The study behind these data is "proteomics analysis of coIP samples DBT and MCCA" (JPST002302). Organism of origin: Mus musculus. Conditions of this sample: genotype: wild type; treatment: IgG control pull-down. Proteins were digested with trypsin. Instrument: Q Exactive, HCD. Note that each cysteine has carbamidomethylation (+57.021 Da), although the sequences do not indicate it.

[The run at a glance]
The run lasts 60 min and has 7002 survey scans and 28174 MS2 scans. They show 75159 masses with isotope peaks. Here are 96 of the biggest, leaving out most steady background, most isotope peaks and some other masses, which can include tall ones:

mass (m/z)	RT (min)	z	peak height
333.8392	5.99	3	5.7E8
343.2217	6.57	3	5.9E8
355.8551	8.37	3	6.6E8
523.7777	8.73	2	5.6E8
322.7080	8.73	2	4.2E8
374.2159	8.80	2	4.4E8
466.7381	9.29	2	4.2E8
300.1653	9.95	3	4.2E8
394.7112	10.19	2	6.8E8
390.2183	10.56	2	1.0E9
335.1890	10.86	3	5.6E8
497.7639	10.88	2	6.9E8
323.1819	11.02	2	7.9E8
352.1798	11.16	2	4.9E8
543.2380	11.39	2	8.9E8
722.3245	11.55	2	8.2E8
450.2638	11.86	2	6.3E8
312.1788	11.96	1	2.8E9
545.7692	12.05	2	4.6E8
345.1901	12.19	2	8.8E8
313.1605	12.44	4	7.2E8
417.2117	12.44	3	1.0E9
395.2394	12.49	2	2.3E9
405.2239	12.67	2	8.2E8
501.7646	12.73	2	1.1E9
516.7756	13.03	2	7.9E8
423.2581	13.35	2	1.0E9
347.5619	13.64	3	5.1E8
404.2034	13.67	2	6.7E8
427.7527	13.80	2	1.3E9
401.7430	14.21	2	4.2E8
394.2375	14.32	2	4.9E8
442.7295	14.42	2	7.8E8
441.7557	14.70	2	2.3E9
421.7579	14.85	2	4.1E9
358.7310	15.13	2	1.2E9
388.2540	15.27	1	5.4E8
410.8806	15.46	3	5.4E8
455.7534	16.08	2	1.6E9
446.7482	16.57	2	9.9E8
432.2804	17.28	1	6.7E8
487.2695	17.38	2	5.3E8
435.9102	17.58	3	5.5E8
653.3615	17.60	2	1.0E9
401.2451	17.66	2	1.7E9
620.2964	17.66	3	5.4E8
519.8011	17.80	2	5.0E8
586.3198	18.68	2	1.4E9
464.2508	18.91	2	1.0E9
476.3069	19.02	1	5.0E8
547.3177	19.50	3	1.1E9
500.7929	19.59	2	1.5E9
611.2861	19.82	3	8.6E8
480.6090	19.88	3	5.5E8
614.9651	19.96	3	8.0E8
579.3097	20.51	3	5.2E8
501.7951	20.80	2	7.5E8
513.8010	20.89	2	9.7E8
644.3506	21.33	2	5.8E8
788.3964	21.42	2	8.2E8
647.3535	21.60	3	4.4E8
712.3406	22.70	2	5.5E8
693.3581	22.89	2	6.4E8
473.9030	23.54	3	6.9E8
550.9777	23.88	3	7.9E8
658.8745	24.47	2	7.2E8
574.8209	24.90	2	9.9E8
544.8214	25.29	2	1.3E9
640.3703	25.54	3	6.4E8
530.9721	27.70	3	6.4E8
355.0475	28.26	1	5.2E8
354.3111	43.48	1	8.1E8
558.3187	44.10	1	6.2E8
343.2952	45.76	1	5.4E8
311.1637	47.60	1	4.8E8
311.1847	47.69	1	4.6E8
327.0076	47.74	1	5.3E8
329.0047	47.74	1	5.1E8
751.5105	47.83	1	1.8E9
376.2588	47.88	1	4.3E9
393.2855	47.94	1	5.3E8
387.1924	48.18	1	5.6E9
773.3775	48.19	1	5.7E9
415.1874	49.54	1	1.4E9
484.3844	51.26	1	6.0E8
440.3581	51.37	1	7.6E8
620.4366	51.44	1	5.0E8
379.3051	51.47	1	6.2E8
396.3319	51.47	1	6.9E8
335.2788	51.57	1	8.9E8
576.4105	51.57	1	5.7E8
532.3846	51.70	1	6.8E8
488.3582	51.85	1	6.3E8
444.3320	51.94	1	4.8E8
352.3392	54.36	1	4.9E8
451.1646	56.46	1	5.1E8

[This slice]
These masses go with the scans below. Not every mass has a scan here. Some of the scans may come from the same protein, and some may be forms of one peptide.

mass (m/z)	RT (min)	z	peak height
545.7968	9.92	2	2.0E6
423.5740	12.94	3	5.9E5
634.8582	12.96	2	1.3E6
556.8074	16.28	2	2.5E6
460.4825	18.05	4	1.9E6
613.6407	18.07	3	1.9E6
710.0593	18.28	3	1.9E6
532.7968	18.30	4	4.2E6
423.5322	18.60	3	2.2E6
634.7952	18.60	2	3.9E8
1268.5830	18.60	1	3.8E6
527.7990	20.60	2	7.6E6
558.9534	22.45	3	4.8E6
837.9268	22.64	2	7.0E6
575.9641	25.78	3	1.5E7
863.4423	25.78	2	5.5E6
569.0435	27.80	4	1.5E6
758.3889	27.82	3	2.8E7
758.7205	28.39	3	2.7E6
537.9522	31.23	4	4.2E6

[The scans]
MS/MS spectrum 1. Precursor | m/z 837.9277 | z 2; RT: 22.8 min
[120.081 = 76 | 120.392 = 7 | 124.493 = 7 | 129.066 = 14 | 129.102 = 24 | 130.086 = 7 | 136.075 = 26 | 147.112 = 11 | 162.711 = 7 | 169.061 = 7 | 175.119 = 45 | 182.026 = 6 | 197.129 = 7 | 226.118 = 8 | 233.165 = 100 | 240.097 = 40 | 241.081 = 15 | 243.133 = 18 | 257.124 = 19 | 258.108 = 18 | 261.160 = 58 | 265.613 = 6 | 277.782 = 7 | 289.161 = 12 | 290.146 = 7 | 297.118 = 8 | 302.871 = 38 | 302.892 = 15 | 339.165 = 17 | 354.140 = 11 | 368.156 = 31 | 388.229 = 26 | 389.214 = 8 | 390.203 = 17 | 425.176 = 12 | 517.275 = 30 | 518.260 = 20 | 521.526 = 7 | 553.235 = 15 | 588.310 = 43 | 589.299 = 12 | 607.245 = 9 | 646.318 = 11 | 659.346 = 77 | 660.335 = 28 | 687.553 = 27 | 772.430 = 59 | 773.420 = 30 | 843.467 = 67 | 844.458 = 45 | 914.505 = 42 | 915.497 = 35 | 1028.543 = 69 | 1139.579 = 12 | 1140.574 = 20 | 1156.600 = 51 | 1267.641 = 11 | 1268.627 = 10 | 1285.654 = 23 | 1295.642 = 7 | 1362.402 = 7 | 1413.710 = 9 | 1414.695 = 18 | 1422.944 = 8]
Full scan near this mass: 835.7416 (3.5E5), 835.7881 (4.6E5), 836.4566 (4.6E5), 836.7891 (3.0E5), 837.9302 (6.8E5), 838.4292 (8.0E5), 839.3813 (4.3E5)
Suggested sequence: FLEQ[Deamidated]QNAALAAEVNR (prob. 75%); or FLEQQ[Deamidated]NAALAAEVNR (prob. 15%)
The fragments leave the site open.
Protein: Desmin (Des, P31001)
Explained peaks, assuming the first:
- 233.165: a2
- 659.346: y6
- 120.081: immonium F
- 1028.543: y10
- 843.467: y8
- 772.430: y7
- 261.160: b2
- 1156.600: y11
- 175.119: y1
- 588.310: y5
- 914.505: y9
- 517.275: y4
- 388.229: y3
- 1285.654: y12
- 1140.574: b11-H2O
- 257.124: int. NAA
- 1414.695: y13
- 243.133: int. LE
- 258.108: int. Q[Deamidated]Q
- 390.203: b3
- 289.161: y2
- 1139.579: y11-NH3
- 1267.641: y12-H2O
- 1268.627: y12-NH3

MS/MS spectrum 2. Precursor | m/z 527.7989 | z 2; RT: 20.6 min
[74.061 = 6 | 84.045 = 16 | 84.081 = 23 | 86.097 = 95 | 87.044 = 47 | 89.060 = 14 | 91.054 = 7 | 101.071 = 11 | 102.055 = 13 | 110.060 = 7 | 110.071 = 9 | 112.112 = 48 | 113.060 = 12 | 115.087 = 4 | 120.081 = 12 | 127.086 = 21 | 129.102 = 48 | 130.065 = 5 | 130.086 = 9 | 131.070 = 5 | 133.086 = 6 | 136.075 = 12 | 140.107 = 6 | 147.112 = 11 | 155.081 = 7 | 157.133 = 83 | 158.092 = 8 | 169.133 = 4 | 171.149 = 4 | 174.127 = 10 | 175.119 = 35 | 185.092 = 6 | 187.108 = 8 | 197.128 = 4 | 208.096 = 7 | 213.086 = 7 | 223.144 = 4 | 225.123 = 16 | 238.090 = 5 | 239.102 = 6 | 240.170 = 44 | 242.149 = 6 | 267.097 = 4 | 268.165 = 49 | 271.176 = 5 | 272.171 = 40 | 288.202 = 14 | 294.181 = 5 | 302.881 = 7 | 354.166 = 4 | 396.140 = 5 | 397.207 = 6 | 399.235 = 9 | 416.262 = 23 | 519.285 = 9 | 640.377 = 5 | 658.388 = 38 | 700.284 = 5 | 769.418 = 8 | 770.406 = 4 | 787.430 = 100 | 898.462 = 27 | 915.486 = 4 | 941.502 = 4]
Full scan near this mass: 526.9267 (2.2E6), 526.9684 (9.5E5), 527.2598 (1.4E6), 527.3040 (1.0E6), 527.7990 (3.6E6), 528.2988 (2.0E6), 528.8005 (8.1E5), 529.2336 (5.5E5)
Suggested sequence: [Delta:H(2)C(2)]-LQEEIQLR (prob. 90%)
Protein: Desmin (Des, P31001)
Explained peaks:
- 787.430: y6
- 86.097: immonium L/I
- 268.165: b2
- 112.112: a1
- 240.170: a2
- 658.388: y5
- 175.119: y1
- 898.462: y7-NH3
- 416.262: y3
- 84.045: immonium E-H2O
- 288.202: y2
- 102.055: immonium E
- 101.071: immonium Q
- 519.285: precursor-NH3 2+
- 399.235: y3-NH3
- 769.418: y6-H2O
- 158.092: y1-NH3
- 140.107: b1
- 397.207: b3
- 242.149: int. IQ
- 640.377: y5-H2O
- 271.176: y2-NH3
- 915.486: y7
- 770.406: y6-NH3

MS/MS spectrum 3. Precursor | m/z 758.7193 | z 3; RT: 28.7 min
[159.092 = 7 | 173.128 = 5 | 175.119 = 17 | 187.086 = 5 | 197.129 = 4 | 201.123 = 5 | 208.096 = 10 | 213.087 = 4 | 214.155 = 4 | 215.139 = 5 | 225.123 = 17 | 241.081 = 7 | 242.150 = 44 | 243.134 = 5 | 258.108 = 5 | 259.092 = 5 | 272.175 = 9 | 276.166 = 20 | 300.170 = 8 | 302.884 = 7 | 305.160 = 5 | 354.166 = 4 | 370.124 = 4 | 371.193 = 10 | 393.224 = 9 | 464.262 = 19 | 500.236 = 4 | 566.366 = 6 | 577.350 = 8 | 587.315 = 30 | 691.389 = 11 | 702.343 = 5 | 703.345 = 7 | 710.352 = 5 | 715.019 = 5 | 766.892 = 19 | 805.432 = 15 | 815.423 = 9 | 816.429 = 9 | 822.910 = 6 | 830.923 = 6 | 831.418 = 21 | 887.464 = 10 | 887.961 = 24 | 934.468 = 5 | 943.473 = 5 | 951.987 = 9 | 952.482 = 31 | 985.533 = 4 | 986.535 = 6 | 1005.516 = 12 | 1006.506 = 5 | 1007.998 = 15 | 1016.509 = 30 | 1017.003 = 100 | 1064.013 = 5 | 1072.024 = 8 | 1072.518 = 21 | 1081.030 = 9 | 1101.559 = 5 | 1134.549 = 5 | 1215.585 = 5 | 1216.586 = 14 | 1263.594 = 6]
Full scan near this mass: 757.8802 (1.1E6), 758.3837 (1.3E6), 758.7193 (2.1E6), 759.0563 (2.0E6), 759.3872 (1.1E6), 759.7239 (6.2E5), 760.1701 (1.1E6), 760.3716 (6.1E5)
Suggested sequence: LQEEIQ[Deamidated]LREEAENNLAAFR (prob. 95%)
Protein: Desmin (Des, P31001)
Explained peaks:
- 1017.003: y17 2+
- 242.150: b2
- 952.482: y16 2+
- 887.961: y15 2+
- 831.418: y14 2+
- 1072.518: y18-NH3 2+
- 464.262: y4
- 766.892: y13 2+
- 225.123: b2-NH3
- 175.119: y1
- 805.432: y7
- 1007.998: y17-H2O 2+
- 1005.516: y9
- 691.389: y6
- 371.193: b3
- 1081.030: y18 2+
- 393.224: y3
- 1072.024: y18-H2O 2+
- 577.350: y5
- 241.081: int. EE-H2O
- 822.910: y14-NH3 2+
- 1263.594: y11
- 934.468: y8
- 1134.549: y10
- 710.352: y12 2+
- 943.473: y16-H2O 2+
- 258.108: int. QE
- 243.134: int. EI
- 259.092: int. EE
- 215.139: int. EI-CO
- 305.160: y2-NH3
- 354.166: b3-NH3
- 214.155: a2
- 500.236: b4

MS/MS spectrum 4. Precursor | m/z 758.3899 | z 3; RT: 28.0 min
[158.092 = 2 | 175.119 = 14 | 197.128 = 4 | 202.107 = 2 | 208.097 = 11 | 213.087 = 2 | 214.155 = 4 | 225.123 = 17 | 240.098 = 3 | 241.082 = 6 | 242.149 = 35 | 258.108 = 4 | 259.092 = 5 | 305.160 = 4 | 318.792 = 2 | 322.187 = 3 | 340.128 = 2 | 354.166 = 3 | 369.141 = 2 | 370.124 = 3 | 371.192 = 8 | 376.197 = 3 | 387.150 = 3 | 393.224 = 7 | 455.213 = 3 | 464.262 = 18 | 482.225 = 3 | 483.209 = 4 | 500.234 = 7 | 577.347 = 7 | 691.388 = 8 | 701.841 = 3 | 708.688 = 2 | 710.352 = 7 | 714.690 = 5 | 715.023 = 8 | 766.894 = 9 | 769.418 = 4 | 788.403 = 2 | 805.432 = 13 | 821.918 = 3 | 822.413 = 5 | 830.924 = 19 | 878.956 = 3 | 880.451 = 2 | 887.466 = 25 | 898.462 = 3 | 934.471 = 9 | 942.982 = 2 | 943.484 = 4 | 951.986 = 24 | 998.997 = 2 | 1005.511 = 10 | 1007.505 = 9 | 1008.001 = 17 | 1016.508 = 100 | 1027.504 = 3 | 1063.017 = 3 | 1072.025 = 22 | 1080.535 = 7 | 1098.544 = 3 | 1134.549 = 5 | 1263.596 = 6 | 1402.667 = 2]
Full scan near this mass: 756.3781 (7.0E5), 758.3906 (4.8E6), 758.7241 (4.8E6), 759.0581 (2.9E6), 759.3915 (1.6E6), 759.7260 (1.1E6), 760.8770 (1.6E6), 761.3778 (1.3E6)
Against scan 3, the neutral mass is about 0.99 Da lighter. The peaks in common include scan 3's y6, y7, y8, y9, y10, y11, y12 2+ and y13 2+. Moved by the same mass, divided by the ion's charge: scan 3's y14 2+ to 830.924, y15 2+ to 887.466, y16 2+ to 951.986, y17 2+ to 1016.508, y18 2+ to 1080.535.
Suggested sequence: LQEEIQLREEAENNLAAFR (prob. 99%)
Protein: Desmin (Des, P31001)
Explained peaks:
- 1016.508: y17 2+
- 242.149: b2
- 887.466: y15 2+
- 951.986: y16 2+
- 1072.025: y18-NH3 2+
- 830.924: y14 2+
- 464.262: y4
- 225.123: b2-NH3
- 1008.001: y17-NH3 2+
- 175.119: y1
- 805.432: y7
- 1005.511: y9
- 1007.505: y17-H2O 2+
- 766.894: y13 2+
- 934.471: y8
- 371.192: b3
- 691.388: y6
- 577.347: y5
- 710.352: y12 2+
- 1080.535: y18 2+
- 393.224: y3
- 500.234: b4
- 1263.596: y11
- 241.082: int. EE-H2O
- 822.413: y14-NH3 2+
- 259.092: int. EE
- 1134.549: y10
- 258.108: int. QE
- 305.160: y2-NH3
- 214.155: a2
- 943.484: y16-H2O 2+ M+1
- 483.209: b4-NH3
- 821.918: y14-H2O 2+
- 322.187: y2
- 376.197: y3-NH3
- 878.956: y15-NH3 2+
- 387.150: int. QEE
- 354.166: b3-NH3
- 482.225: b4-H2O
- 240.098: int. QE-H2O
- 701.841: y12-NH3 2+
- 369.141: int. QEE-H2O
- 158.092: y1-NH3
- 1402.667: y12-NH3
- 788.403: y7-NH3
- 942.982: y16-H2O 2+

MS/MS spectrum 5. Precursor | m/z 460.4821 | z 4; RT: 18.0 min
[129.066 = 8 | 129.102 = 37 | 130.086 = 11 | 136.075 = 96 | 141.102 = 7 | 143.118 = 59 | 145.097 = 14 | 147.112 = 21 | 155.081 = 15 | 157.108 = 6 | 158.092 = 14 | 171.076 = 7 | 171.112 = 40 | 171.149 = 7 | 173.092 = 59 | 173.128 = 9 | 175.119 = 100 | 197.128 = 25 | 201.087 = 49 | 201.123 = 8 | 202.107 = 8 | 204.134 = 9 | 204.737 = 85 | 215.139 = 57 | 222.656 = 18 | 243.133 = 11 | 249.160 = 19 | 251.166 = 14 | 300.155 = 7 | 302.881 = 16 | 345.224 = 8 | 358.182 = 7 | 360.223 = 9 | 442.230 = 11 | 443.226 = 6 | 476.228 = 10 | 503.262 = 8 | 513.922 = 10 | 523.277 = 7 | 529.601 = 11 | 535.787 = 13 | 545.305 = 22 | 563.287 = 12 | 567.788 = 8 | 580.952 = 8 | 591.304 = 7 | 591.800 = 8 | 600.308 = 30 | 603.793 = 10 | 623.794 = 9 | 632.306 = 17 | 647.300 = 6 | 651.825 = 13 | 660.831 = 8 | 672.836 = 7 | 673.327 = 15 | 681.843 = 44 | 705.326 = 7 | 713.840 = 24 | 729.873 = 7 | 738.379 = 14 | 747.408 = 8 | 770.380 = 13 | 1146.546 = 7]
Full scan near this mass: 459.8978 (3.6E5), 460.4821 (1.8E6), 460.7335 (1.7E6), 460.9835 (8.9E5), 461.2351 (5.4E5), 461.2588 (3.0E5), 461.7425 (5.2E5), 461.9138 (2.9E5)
Suggested sequence: VAELYEEEM[Oxidation]RELRR (prob. 99%)
Protein: Desmin (Des, P31001)
Explained peaks:
- 175.119: y1
- 136.075: immonium Y
- 143.118: a2
- 681.843: y10-CH4SO 2+
- 171.112: b2
- 600.308: y9-CH4SO 2+
- 713.840: y10 2+
- 222.656: y3 2+
- 632.306: y9 2+
- 738.379: y11-CH4SO 2+
- 158.092: y1-NH3
- 770.380: y11 2+
- 535.787: y8-CH4SO 2+
- 513.922: y11 3+
- 476.228: y10 3+
- 623.794: y9-NH3 2+
- 503.262: y7 2+
- 567.788: y8 2+
- 705.326: y10-NH3 2+
- 300.155: b3
- 157.108: y1-H2O

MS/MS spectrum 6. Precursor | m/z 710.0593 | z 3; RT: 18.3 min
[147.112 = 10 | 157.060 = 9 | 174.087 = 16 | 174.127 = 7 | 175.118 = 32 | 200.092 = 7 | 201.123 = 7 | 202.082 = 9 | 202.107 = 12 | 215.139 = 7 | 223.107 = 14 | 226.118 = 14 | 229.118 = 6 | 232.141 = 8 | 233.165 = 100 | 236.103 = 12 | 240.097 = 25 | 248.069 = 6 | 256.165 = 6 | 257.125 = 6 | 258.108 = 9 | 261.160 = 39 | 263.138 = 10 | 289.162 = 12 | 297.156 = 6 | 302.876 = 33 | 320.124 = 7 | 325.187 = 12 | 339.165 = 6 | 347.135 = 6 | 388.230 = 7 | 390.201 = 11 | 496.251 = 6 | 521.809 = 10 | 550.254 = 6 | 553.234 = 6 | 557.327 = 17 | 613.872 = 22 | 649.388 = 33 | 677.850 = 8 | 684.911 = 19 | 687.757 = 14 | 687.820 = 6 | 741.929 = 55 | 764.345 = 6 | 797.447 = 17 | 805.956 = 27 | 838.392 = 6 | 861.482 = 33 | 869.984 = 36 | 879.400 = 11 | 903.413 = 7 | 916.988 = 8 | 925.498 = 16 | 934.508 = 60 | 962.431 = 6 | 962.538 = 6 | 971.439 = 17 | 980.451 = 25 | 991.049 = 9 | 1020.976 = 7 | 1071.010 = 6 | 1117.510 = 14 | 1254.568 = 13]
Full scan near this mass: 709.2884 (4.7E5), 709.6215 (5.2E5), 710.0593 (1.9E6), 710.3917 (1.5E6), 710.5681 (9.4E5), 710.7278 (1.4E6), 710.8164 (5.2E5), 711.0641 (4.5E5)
Suggested sequence: FLEQQNAALAAEVNRLKGR (prob. 99%)
Protein: Desmin (Des, P31001)
Explained peaks:
- 233.165: a2
- 934.508: y17 2+
- 741.929: y14 2+
- 261.160: b2
- 869.984: y16 2+
- 649.388: y12 2+
- 861.482: y16-NH3 2+
- 175.118: y1
- 805.956: y15 2+
- 240.097: int. EQ-H2O
- 613.872: y11 2+
- 684.911: y13 2+
- 797.447: y15-NH3 2+
- 557.327: y10 2+
- 925.498: y17-H2O 2+
- 390.201: b3
- 521.809: y9 2+
- 991.049: y18 2+
- 258.108: int. EQ
- 232.141: y2
- 201.123: int. EV-CO
- 256.165: int. AAL
- 257.125: int. QQ
- 229.118: int. EV

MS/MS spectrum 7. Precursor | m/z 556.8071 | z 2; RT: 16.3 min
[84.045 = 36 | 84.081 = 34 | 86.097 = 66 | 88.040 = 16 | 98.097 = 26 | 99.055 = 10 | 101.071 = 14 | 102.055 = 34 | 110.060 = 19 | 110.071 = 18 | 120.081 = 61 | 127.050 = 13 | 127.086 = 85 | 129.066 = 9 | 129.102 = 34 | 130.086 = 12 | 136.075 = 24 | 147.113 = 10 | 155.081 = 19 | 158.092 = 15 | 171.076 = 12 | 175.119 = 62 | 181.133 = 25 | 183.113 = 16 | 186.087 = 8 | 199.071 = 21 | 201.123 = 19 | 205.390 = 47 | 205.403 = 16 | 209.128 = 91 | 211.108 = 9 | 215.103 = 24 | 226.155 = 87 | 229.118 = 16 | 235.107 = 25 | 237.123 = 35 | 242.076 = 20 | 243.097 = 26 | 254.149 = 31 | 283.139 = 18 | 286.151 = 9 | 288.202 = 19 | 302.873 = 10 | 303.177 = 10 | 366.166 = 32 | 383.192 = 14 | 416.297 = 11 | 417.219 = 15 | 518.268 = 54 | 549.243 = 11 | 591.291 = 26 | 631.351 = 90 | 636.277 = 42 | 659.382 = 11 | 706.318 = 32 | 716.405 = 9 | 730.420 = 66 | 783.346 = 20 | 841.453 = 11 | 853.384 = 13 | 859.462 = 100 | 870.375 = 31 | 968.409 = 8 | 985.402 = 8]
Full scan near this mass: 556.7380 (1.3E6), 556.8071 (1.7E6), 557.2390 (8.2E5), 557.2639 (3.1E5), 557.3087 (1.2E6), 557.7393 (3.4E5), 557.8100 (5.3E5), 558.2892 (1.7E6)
Suggested sequence: [Delta:H(2)C(2)]-QVEVLTNQR (prob. 80%)
Protein: Desmin (Des, P31001), if the peptide is right
Explained peaks:
- 859.462: y7
- 631.351: y5
- 226.155: a2
- 127.086: a1
- 730.420: y6
- 86.097: immonium L/I
- 175.119: y1
- 518.268: y4
- 84.045: immonium E-H2O
- 237.123: b2-NH3
- 102.055: immonium E
- 366.166: b3-NH3
- 254.149: b2
- 201.123: int. VE-CO
- 155.081: b1
- 229.118: int. VE
- 158.092: y1-NH3
- 417.219: y3
- 101.071: immonium Q
- 383.192: b3
- 841.453: y7-H2O
- 303.177: y2
- 286.151: y2-NH3
- 211.108: int. VE-H2O

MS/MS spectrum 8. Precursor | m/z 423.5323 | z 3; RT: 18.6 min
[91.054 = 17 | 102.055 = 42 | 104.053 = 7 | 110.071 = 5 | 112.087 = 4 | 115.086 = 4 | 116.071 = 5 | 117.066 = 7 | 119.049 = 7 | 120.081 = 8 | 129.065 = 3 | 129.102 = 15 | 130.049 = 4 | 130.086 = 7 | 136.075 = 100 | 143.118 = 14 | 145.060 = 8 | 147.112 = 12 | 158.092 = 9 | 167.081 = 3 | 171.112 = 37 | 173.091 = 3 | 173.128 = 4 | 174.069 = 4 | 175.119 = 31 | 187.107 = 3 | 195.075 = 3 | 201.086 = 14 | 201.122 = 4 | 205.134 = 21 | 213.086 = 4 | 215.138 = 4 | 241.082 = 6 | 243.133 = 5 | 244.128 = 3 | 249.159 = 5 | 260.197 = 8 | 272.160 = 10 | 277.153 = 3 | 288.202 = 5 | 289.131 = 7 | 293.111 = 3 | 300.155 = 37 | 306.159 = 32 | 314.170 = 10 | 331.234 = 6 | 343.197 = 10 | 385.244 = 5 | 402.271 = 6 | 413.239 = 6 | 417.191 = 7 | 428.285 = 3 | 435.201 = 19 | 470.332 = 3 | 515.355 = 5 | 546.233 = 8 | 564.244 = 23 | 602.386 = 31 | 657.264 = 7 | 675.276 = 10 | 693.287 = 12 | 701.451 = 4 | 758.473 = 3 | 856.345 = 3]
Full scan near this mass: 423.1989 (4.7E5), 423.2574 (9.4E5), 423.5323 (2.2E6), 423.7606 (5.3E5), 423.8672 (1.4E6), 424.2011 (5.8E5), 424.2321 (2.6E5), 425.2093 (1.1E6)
Against scan 5, the neutral mass is about 570.32 Da lighter. Shared peaks include scan 5's b2, b3 and y1.
Suggested sequence: VAELYEEEMR (prob. 99%)
Protein: Desmin (Des, P31001)
Explained peaks:
- 136.075: immonium Y
- 102.055: immonium E
- 171.112: b2
- 300.155: b3
- 306.159: y2
- 175.119: y1
- 564.244: y4
- 435.201: y3
- 143.118: a2
- 201.086: int. AE
- 693.287: y5
- 675.276: y5-H2O
- 314.170: int. AEL
- 272.160: a3
- 158.092: y1-NH3
- 546.233: y4-H2O
- 417.191: y3-H2O
- 289.131: y2-NH3
- 104.053: immonium M
- 413.239: b4
- 385.244: a4
- 243.133: int. EL
- 249.159: int. LY-CO
- 112.087: immonium R-NH3
- 215.138: int. EL-CO
- 277.153: int. LY
- 856.345: y6
- 293.111: int. YE
- 173.091: int. AE-CO

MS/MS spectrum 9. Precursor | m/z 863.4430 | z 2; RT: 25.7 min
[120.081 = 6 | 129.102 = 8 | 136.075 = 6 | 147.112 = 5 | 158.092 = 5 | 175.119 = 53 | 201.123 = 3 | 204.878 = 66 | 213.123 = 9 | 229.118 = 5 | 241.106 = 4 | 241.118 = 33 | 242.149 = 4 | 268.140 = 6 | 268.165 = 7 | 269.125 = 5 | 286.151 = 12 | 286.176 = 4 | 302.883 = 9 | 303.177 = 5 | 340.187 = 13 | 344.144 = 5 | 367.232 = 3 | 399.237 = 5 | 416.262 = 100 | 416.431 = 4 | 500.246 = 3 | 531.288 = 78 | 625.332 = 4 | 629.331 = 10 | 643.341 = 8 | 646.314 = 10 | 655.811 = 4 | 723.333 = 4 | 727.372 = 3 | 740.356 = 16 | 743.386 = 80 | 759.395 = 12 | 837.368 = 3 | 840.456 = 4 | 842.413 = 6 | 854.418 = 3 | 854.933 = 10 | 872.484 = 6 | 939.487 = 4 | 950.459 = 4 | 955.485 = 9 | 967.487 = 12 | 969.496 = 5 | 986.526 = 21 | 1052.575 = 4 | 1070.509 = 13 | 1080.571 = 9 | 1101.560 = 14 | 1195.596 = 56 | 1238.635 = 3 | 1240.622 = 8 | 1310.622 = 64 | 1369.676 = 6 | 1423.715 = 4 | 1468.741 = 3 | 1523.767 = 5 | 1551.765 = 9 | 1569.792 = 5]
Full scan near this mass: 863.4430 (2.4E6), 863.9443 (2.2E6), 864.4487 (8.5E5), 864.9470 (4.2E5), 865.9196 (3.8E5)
Suggested sequence: [Delta:H(2)C(2)]-VDVERDNLIDDLQR (prob. 85%)
Protein: Desmin (Des, P31001)
Explained peaks:
- 416.262: y3
- 743.386: y12 2+
- 531.288: y4
- 1310.622: b11
- 1195.596: b10
- 175.119: y1
- 241.118: b2
- 986.526: y8
- 740.356: b6
- 1101.560: y9
- 340.187: b3
- 286.151: y2-NH3
- 967.487: b8
- 759.395: y6
- 646.314: y5
- 854.933: precursor-NH3 2+
- 629.331: y10 2+
- 1551.765: b13
- 213.123: a2
- 1080.571: b9
- 1240.622: y10-NH3
- 872.484: y7
- 1369.676: y11-NH3
- 969.496: y8-NH3
- 158.092: y1-NH3
- 303.177: y2
- 1523.767: a13
- 344.144: int. DVE
- 229.118: int. VE
- 399.237: y3-NH3
- 655.811: b11 2+
- 625.332: b5
- 723.333: b6-NH3
- 242.149: int. LQ
- 1052.575: a9
- 1423.715: b12
- 950.459: b8-NH3
- 939.487: a8
- 500.246: int. DVER
- 201.123: int. VE-CO
- 1468.741: y12-NH3
- 837.368: b7-NH3

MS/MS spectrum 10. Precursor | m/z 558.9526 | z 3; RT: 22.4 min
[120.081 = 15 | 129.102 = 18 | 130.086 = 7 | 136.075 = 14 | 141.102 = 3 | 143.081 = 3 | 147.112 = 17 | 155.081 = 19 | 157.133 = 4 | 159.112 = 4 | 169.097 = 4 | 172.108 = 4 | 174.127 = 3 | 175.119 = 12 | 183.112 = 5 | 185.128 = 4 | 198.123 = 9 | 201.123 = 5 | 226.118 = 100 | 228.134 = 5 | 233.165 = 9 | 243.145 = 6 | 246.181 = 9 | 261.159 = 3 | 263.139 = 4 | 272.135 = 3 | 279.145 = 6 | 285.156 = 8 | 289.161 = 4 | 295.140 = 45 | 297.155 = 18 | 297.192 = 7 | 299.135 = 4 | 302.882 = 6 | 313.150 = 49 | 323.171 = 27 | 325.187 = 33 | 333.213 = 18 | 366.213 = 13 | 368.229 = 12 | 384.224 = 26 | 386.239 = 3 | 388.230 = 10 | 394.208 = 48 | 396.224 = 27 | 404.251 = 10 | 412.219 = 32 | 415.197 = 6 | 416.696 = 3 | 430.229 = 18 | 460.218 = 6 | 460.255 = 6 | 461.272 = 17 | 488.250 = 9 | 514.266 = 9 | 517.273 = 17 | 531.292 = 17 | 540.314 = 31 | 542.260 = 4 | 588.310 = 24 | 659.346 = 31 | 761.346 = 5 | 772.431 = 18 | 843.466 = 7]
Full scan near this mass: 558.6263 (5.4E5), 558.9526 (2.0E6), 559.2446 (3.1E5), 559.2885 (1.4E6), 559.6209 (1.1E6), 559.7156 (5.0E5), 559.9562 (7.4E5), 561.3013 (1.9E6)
Suggested sequence: FLEQQN[Deamidated]AALAAEVNR (prob. 40%); or FLEQ[Deamidated]QNAALAAEVNR (prob. 30%); or FLEQQ[Deamidated]NAALAAEVNR (prob. 30%)
The fragments leave the site open.
Protein: Desmin (Des, P31001)
Explained peaks, assuming the first:
- 659.346: y6
- 588.310: y5
- 772.431: y7
- 517.273: y4
- 120.081: immonium F
- 175.119: y1
- 388.230: y3
- 233.165: a2
- 843.466: y8
- 761.346: b6
- 289.161: y2
- 261.159: b2
- 272.135: y2-NH3

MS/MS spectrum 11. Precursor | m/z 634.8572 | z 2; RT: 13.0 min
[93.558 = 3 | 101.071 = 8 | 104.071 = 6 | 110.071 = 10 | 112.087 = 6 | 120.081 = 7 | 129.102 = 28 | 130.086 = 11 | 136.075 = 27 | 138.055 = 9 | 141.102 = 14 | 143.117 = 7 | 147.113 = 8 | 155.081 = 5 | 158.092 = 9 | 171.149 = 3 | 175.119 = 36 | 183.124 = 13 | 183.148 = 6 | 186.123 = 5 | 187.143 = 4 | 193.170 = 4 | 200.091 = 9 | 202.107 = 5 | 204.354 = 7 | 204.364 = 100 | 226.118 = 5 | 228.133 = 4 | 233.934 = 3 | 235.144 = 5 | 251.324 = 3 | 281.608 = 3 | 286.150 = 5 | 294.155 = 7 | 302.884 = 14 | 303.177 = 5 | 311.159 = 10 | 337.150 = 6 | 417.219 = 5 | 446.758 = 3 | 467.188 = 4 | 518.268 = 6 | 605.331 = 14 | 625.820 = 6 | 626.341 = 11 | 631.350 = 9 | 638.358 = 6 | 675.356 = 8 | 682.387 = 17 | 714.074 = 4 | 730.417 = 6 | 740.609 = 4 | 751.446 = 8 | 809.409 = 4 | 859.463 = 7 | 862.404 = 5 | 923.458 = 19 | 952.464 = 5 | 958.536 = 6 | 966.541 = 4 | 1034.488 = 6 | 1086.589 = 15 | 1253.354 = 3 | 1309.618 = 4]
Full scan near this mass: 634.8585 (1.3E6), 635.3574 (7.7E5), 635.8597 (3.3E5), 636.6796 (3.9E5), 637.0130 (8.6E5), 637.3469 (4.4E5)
Suggested sequence: [Delta:H(2)C(2)]-RQVEVLTNQR (prob. 90%)
Protein: Desmin (Des, P31001)
Explained peaks:
- 175.119: y1
- 1086.589: y9
- 183.124: b1
- 626.341: precursor-NH3 2+
- 631.350: y5
- 158.092: y1-NH3
- 101.071: immonium Q
- 751.446: b6
- 294.155: b2-NH3
- 859.463: y7
- 958.536: y8
- 730.417: y6
- 638.358: b5
- 518.268: y4
- 112.087: immonium R-NH3
- 286.150: y2-NH3
- 303.177: y2
- 417.219: y3
- 966.541: b8

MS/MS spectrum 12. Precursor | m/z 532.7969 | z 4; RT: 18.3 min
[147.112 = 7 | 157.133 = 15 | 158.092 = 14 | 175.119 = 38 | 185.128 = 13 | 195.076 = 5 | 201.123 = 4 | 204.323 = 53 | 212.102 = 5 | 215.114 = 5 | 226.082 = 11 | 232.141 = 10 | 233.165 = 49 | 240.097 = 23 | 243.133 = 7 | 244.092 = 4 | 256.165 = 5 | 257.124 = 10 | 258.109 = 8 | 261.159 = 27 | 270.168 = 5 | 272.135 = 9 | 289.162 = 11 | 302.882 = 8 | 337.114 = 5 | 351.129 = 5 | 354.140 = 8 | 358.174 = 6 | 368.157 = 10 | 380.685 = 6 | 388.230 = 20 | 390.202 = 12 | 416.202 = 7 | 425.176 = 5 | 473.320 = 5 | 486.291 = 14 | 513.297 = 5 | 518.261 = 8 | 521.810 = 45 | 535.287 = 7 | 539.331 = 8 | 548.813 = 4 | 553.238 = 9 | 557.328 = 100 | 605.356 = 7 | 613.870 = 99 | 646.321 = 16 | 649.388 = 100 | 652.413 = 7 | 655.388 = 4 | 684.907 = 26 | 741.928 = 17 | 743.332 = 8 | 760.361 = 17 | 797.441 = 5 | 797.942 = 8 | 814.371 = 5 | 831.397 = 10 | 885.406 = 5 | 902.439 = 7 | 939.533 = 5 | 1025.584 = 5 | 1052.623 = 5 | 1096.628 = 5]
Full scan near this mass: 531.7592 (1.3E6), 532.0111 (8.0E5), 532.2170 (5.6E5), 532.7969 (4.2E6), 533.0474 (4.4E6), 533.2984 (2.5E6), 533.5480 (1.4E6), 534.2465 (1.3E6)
The same neutral mass as scan 6, at another charge and at about the same time. The peaks in common include that scan's y1, y2, y9 2+, y10 2+, y11 2+, y12 2+, y13 2+ and y14 2+.
Suggested sequence: FLEQQNAALAAEVNRLKGR (prob. 99%)
Protein: Desmin (Des, P31001)
Explained peaks:
- 649.388: y12 2+
- 557.328: y10 2+
- 613.870: y11 2+
- 233.165: a2
- 521.810: y9 2+
- 175.119: y1
- 261.159: b2
- 684.907: y13 2+
- 240.097: int. EQ-H2O
- 741.928: y14 2+
- 760.361: b6
- 646.321: b5
- 157.133: int. AL-CO
- 486.291: y8 2+
- 158.092: y1-NH3
- 185.128: int. AL
- 390.202: b3
- 257.124: int. QQ
- 232.141: y2
- 831.397: b7
- 518.261: b4
- 743.332: b6-NH3
- 258.109: int. EQ
- 797.942: y15-NH3 2+ M+1
- 605.356: y11-NH3 2+
- 243.133: int. LE
- 902.439: b8
- 473.320: y4
- 797.441: y15-NH3 2+
- 256.165: int. AAL
- 513.297: y9-NH3 2+
- 1025.584: y9-NH3
- 885.406: b8-NH3
- 215.114: y2-NH3
- 1096.628: y10-NH3
- 814.371: b7-NH3
- 548.813: y10-NH3 2+

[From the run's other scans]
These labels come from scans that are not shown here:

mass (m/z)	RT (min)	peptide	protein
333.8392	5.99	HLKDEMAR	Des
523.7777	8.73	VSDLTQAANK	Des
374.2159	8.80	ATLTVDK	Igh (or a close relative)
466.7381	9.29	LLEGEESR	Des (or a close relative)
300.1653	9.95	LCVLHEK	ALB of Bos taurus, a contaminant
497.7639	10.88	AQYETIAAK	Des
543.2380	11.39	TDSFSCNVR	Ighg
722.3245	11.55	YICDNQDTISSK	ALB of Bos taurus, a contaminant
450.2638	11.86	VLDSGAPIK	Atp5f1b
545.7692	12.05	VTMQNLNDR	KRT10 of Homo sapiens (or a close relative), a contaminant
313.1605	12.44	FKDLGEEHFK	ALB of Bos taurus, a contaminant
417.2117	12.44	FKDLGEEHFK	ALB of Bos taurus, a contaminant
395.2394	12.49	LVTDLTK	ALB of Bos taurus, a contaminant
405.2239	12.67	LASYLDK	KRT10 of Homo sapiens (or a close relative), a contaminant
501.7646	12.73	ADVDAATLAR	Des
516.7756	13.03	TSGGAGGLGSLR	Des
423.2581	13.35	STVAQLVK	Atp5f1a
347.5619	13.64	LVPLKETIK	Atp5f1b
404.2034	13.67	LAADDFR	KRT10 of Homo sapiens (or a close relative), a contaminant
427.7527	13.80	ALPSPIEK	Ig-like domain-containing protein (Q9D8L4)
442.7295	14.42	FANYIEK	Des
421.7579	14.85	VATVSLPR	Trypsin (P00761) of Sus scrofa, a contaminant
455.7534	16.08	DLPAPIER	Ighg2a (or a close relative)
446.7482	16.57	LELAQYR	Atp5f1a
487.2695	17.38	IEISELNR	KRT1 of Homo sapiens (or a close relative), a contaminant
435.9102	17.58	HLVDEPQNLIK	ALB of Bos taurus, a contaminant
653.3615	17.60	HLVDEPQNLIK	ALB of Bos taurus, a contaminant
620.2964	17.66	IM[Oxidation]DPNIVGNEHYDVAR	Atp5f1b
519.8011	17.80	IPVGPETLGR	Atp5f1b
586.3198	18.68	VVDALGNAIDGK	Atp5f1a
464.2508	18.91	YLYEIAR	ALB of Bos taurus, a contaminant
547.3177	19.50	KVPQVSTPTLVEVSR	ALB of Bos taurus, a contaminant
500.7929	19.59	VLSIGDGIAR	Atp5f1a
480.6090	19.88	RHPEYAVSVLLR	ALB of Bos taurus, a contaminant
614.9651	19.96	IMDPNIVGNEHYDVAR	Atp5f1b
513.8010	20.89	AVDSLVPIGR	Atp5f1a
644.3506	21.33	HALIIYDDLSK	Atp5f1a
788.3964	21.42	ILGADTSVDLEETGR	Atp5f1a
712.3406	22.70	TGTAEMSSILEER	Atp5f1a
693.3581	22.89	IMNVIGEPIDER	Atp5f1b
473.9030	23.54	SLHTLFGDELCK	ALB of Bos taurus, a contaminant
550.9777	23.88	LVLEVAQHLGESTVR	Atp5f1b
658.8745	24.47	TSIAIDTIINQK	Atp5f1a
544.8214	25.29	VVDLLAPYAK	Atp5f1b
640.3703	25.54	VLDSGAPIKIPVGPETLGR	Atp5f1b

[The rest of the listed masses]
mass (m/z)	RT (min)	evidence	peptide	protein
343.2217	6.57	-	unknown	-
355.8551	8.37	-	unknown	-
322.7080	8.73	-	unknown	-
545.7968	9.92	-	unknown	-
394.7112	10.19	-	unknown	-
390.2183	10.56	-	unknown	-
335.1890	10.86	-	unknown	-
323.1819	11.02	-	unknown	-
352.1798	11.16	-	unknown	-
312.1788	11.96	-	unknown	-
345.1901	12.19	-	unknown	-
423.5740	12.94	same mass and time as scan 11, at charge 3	[Delta:H(2)C(2)]-RQVEVLTNQR	Des
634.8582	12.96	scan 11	[Delta:H(2)C(2)]-RQVEVLTNQR	Des
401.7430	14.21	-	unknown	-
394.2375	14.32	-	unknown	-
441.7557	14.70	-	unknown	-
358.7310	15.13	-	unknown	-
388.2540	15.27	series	probably a PEG-type polymer or detergent, in a series with steps of C2H4O	-
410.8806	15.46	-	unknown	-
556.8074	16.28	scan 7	[Delta:H(2)C(2)]-QVEVLTNQR (uncertain)	Des, if the peptide is right
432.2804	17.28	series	probably a PEG-type polymer or detergent, in a series with steps of C2H4O	-
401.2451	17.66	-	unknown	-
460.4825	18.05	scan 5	VAELYEEEM[Oxidation]RELRR	Des
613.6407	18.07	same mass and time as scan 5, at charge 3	VAELYEEEM[Oxidation]RELRR	Des
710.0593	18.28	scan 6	FLEQQNAALAAEVNRLKGR	Des
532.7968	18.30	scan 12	FLEQQNAALAAEVNRLKGR	Des
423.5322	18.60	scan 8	VAELYEEEMR	Des
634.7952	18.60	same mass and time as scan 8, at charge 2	VAELYEEEMR	Des
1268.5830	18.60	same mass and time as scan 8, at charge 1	VAELYEEEMR	Des
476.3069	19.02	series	probably a PEG-type polymer or detergent, in a series with steps of C2H4O	-
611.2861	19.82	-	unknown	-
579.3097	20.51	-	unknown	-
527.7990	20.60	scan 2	[Delta:H(2)C(2)]-LQEEIQLR	Des
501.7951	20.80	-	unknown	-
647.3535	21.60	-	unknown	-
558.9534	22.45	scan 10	FLEQQN[Deamidated]AALAAEVNR (site uncertain)	Des
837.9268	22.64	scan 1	FLEQ[Deamidated]QNAALAAEVNR (site uncertain)	Des
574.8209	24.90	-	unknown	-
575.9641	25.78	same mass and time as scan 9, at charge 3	[Delta:H(2)C(2)]-VDVERDNLIDDLQR	Des
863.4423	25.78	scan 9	[Delta:H(2)C(2)]-VDVERDNLIDDLQR	Des
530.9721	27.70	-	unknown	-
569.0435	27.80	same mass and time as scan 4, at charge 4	LQEEIQLREEAENNLAAFR	Des
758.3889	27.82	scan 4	LQEEIQLREEAENNLAAFR	Des
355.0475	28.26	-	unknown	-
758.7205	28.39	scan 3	LQEEIQ[Deamidated]LREEAENNLAAFR	Des
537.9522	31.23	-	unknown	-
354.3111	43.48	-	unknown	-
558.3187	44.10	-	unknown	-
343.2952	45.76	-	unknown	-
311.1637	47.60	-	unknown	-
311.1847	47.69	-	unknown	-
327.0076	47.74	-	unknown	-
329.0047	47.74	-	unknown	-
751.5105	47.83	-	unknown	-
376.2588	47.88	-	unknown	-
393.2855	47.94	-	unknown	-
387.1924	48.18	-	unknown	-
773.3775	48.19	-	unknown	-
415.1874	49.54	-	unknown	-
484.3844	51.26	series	probably a PEG-type polymer or detergent, in a series with steps of C2H4O	-
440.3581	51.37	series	probably a PEG-type polymer or detergent, in a series with steps of C2H4O	-
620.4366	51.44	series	probably a PEG-type polymer or detergent, in a series with steps of C2H4O	-
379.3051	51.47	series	probably a PEG-type polymer or detergent, in a series with steps of C2H4O	-
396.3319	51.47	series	probably a PEG-type polymer or detergent, in a series with steps of C2H4O	-
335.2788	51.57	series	probably a PEG-type polymer or detergent, in a series with steps of C2H4O	-
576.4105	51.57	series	probably a PEG-type polymer or detergent, in a series with steps of C2H4O	-
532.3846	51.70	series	probably a PEG-type polymer or detergent, in a series with steps of C2H4O	-
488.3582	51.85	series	probably a PEG-type polymer or detergent, in a series with steps of C2H4O	-
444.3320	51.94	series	probably a PEG-type polymer or detergent, in a series with steps of C2H4O	-
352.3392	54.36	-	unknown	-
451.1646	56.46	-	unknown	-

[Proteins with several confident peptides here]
- Scans 1, 2, 3, 4, 5, 6, 8, 9, 10, 11 and 12: 8 peptides of Desmin (Des, P31001). These scans cover residues 127-145, 150-172, 175-188 and 193-211 of its 469 residues. Scan 7 may belong here too.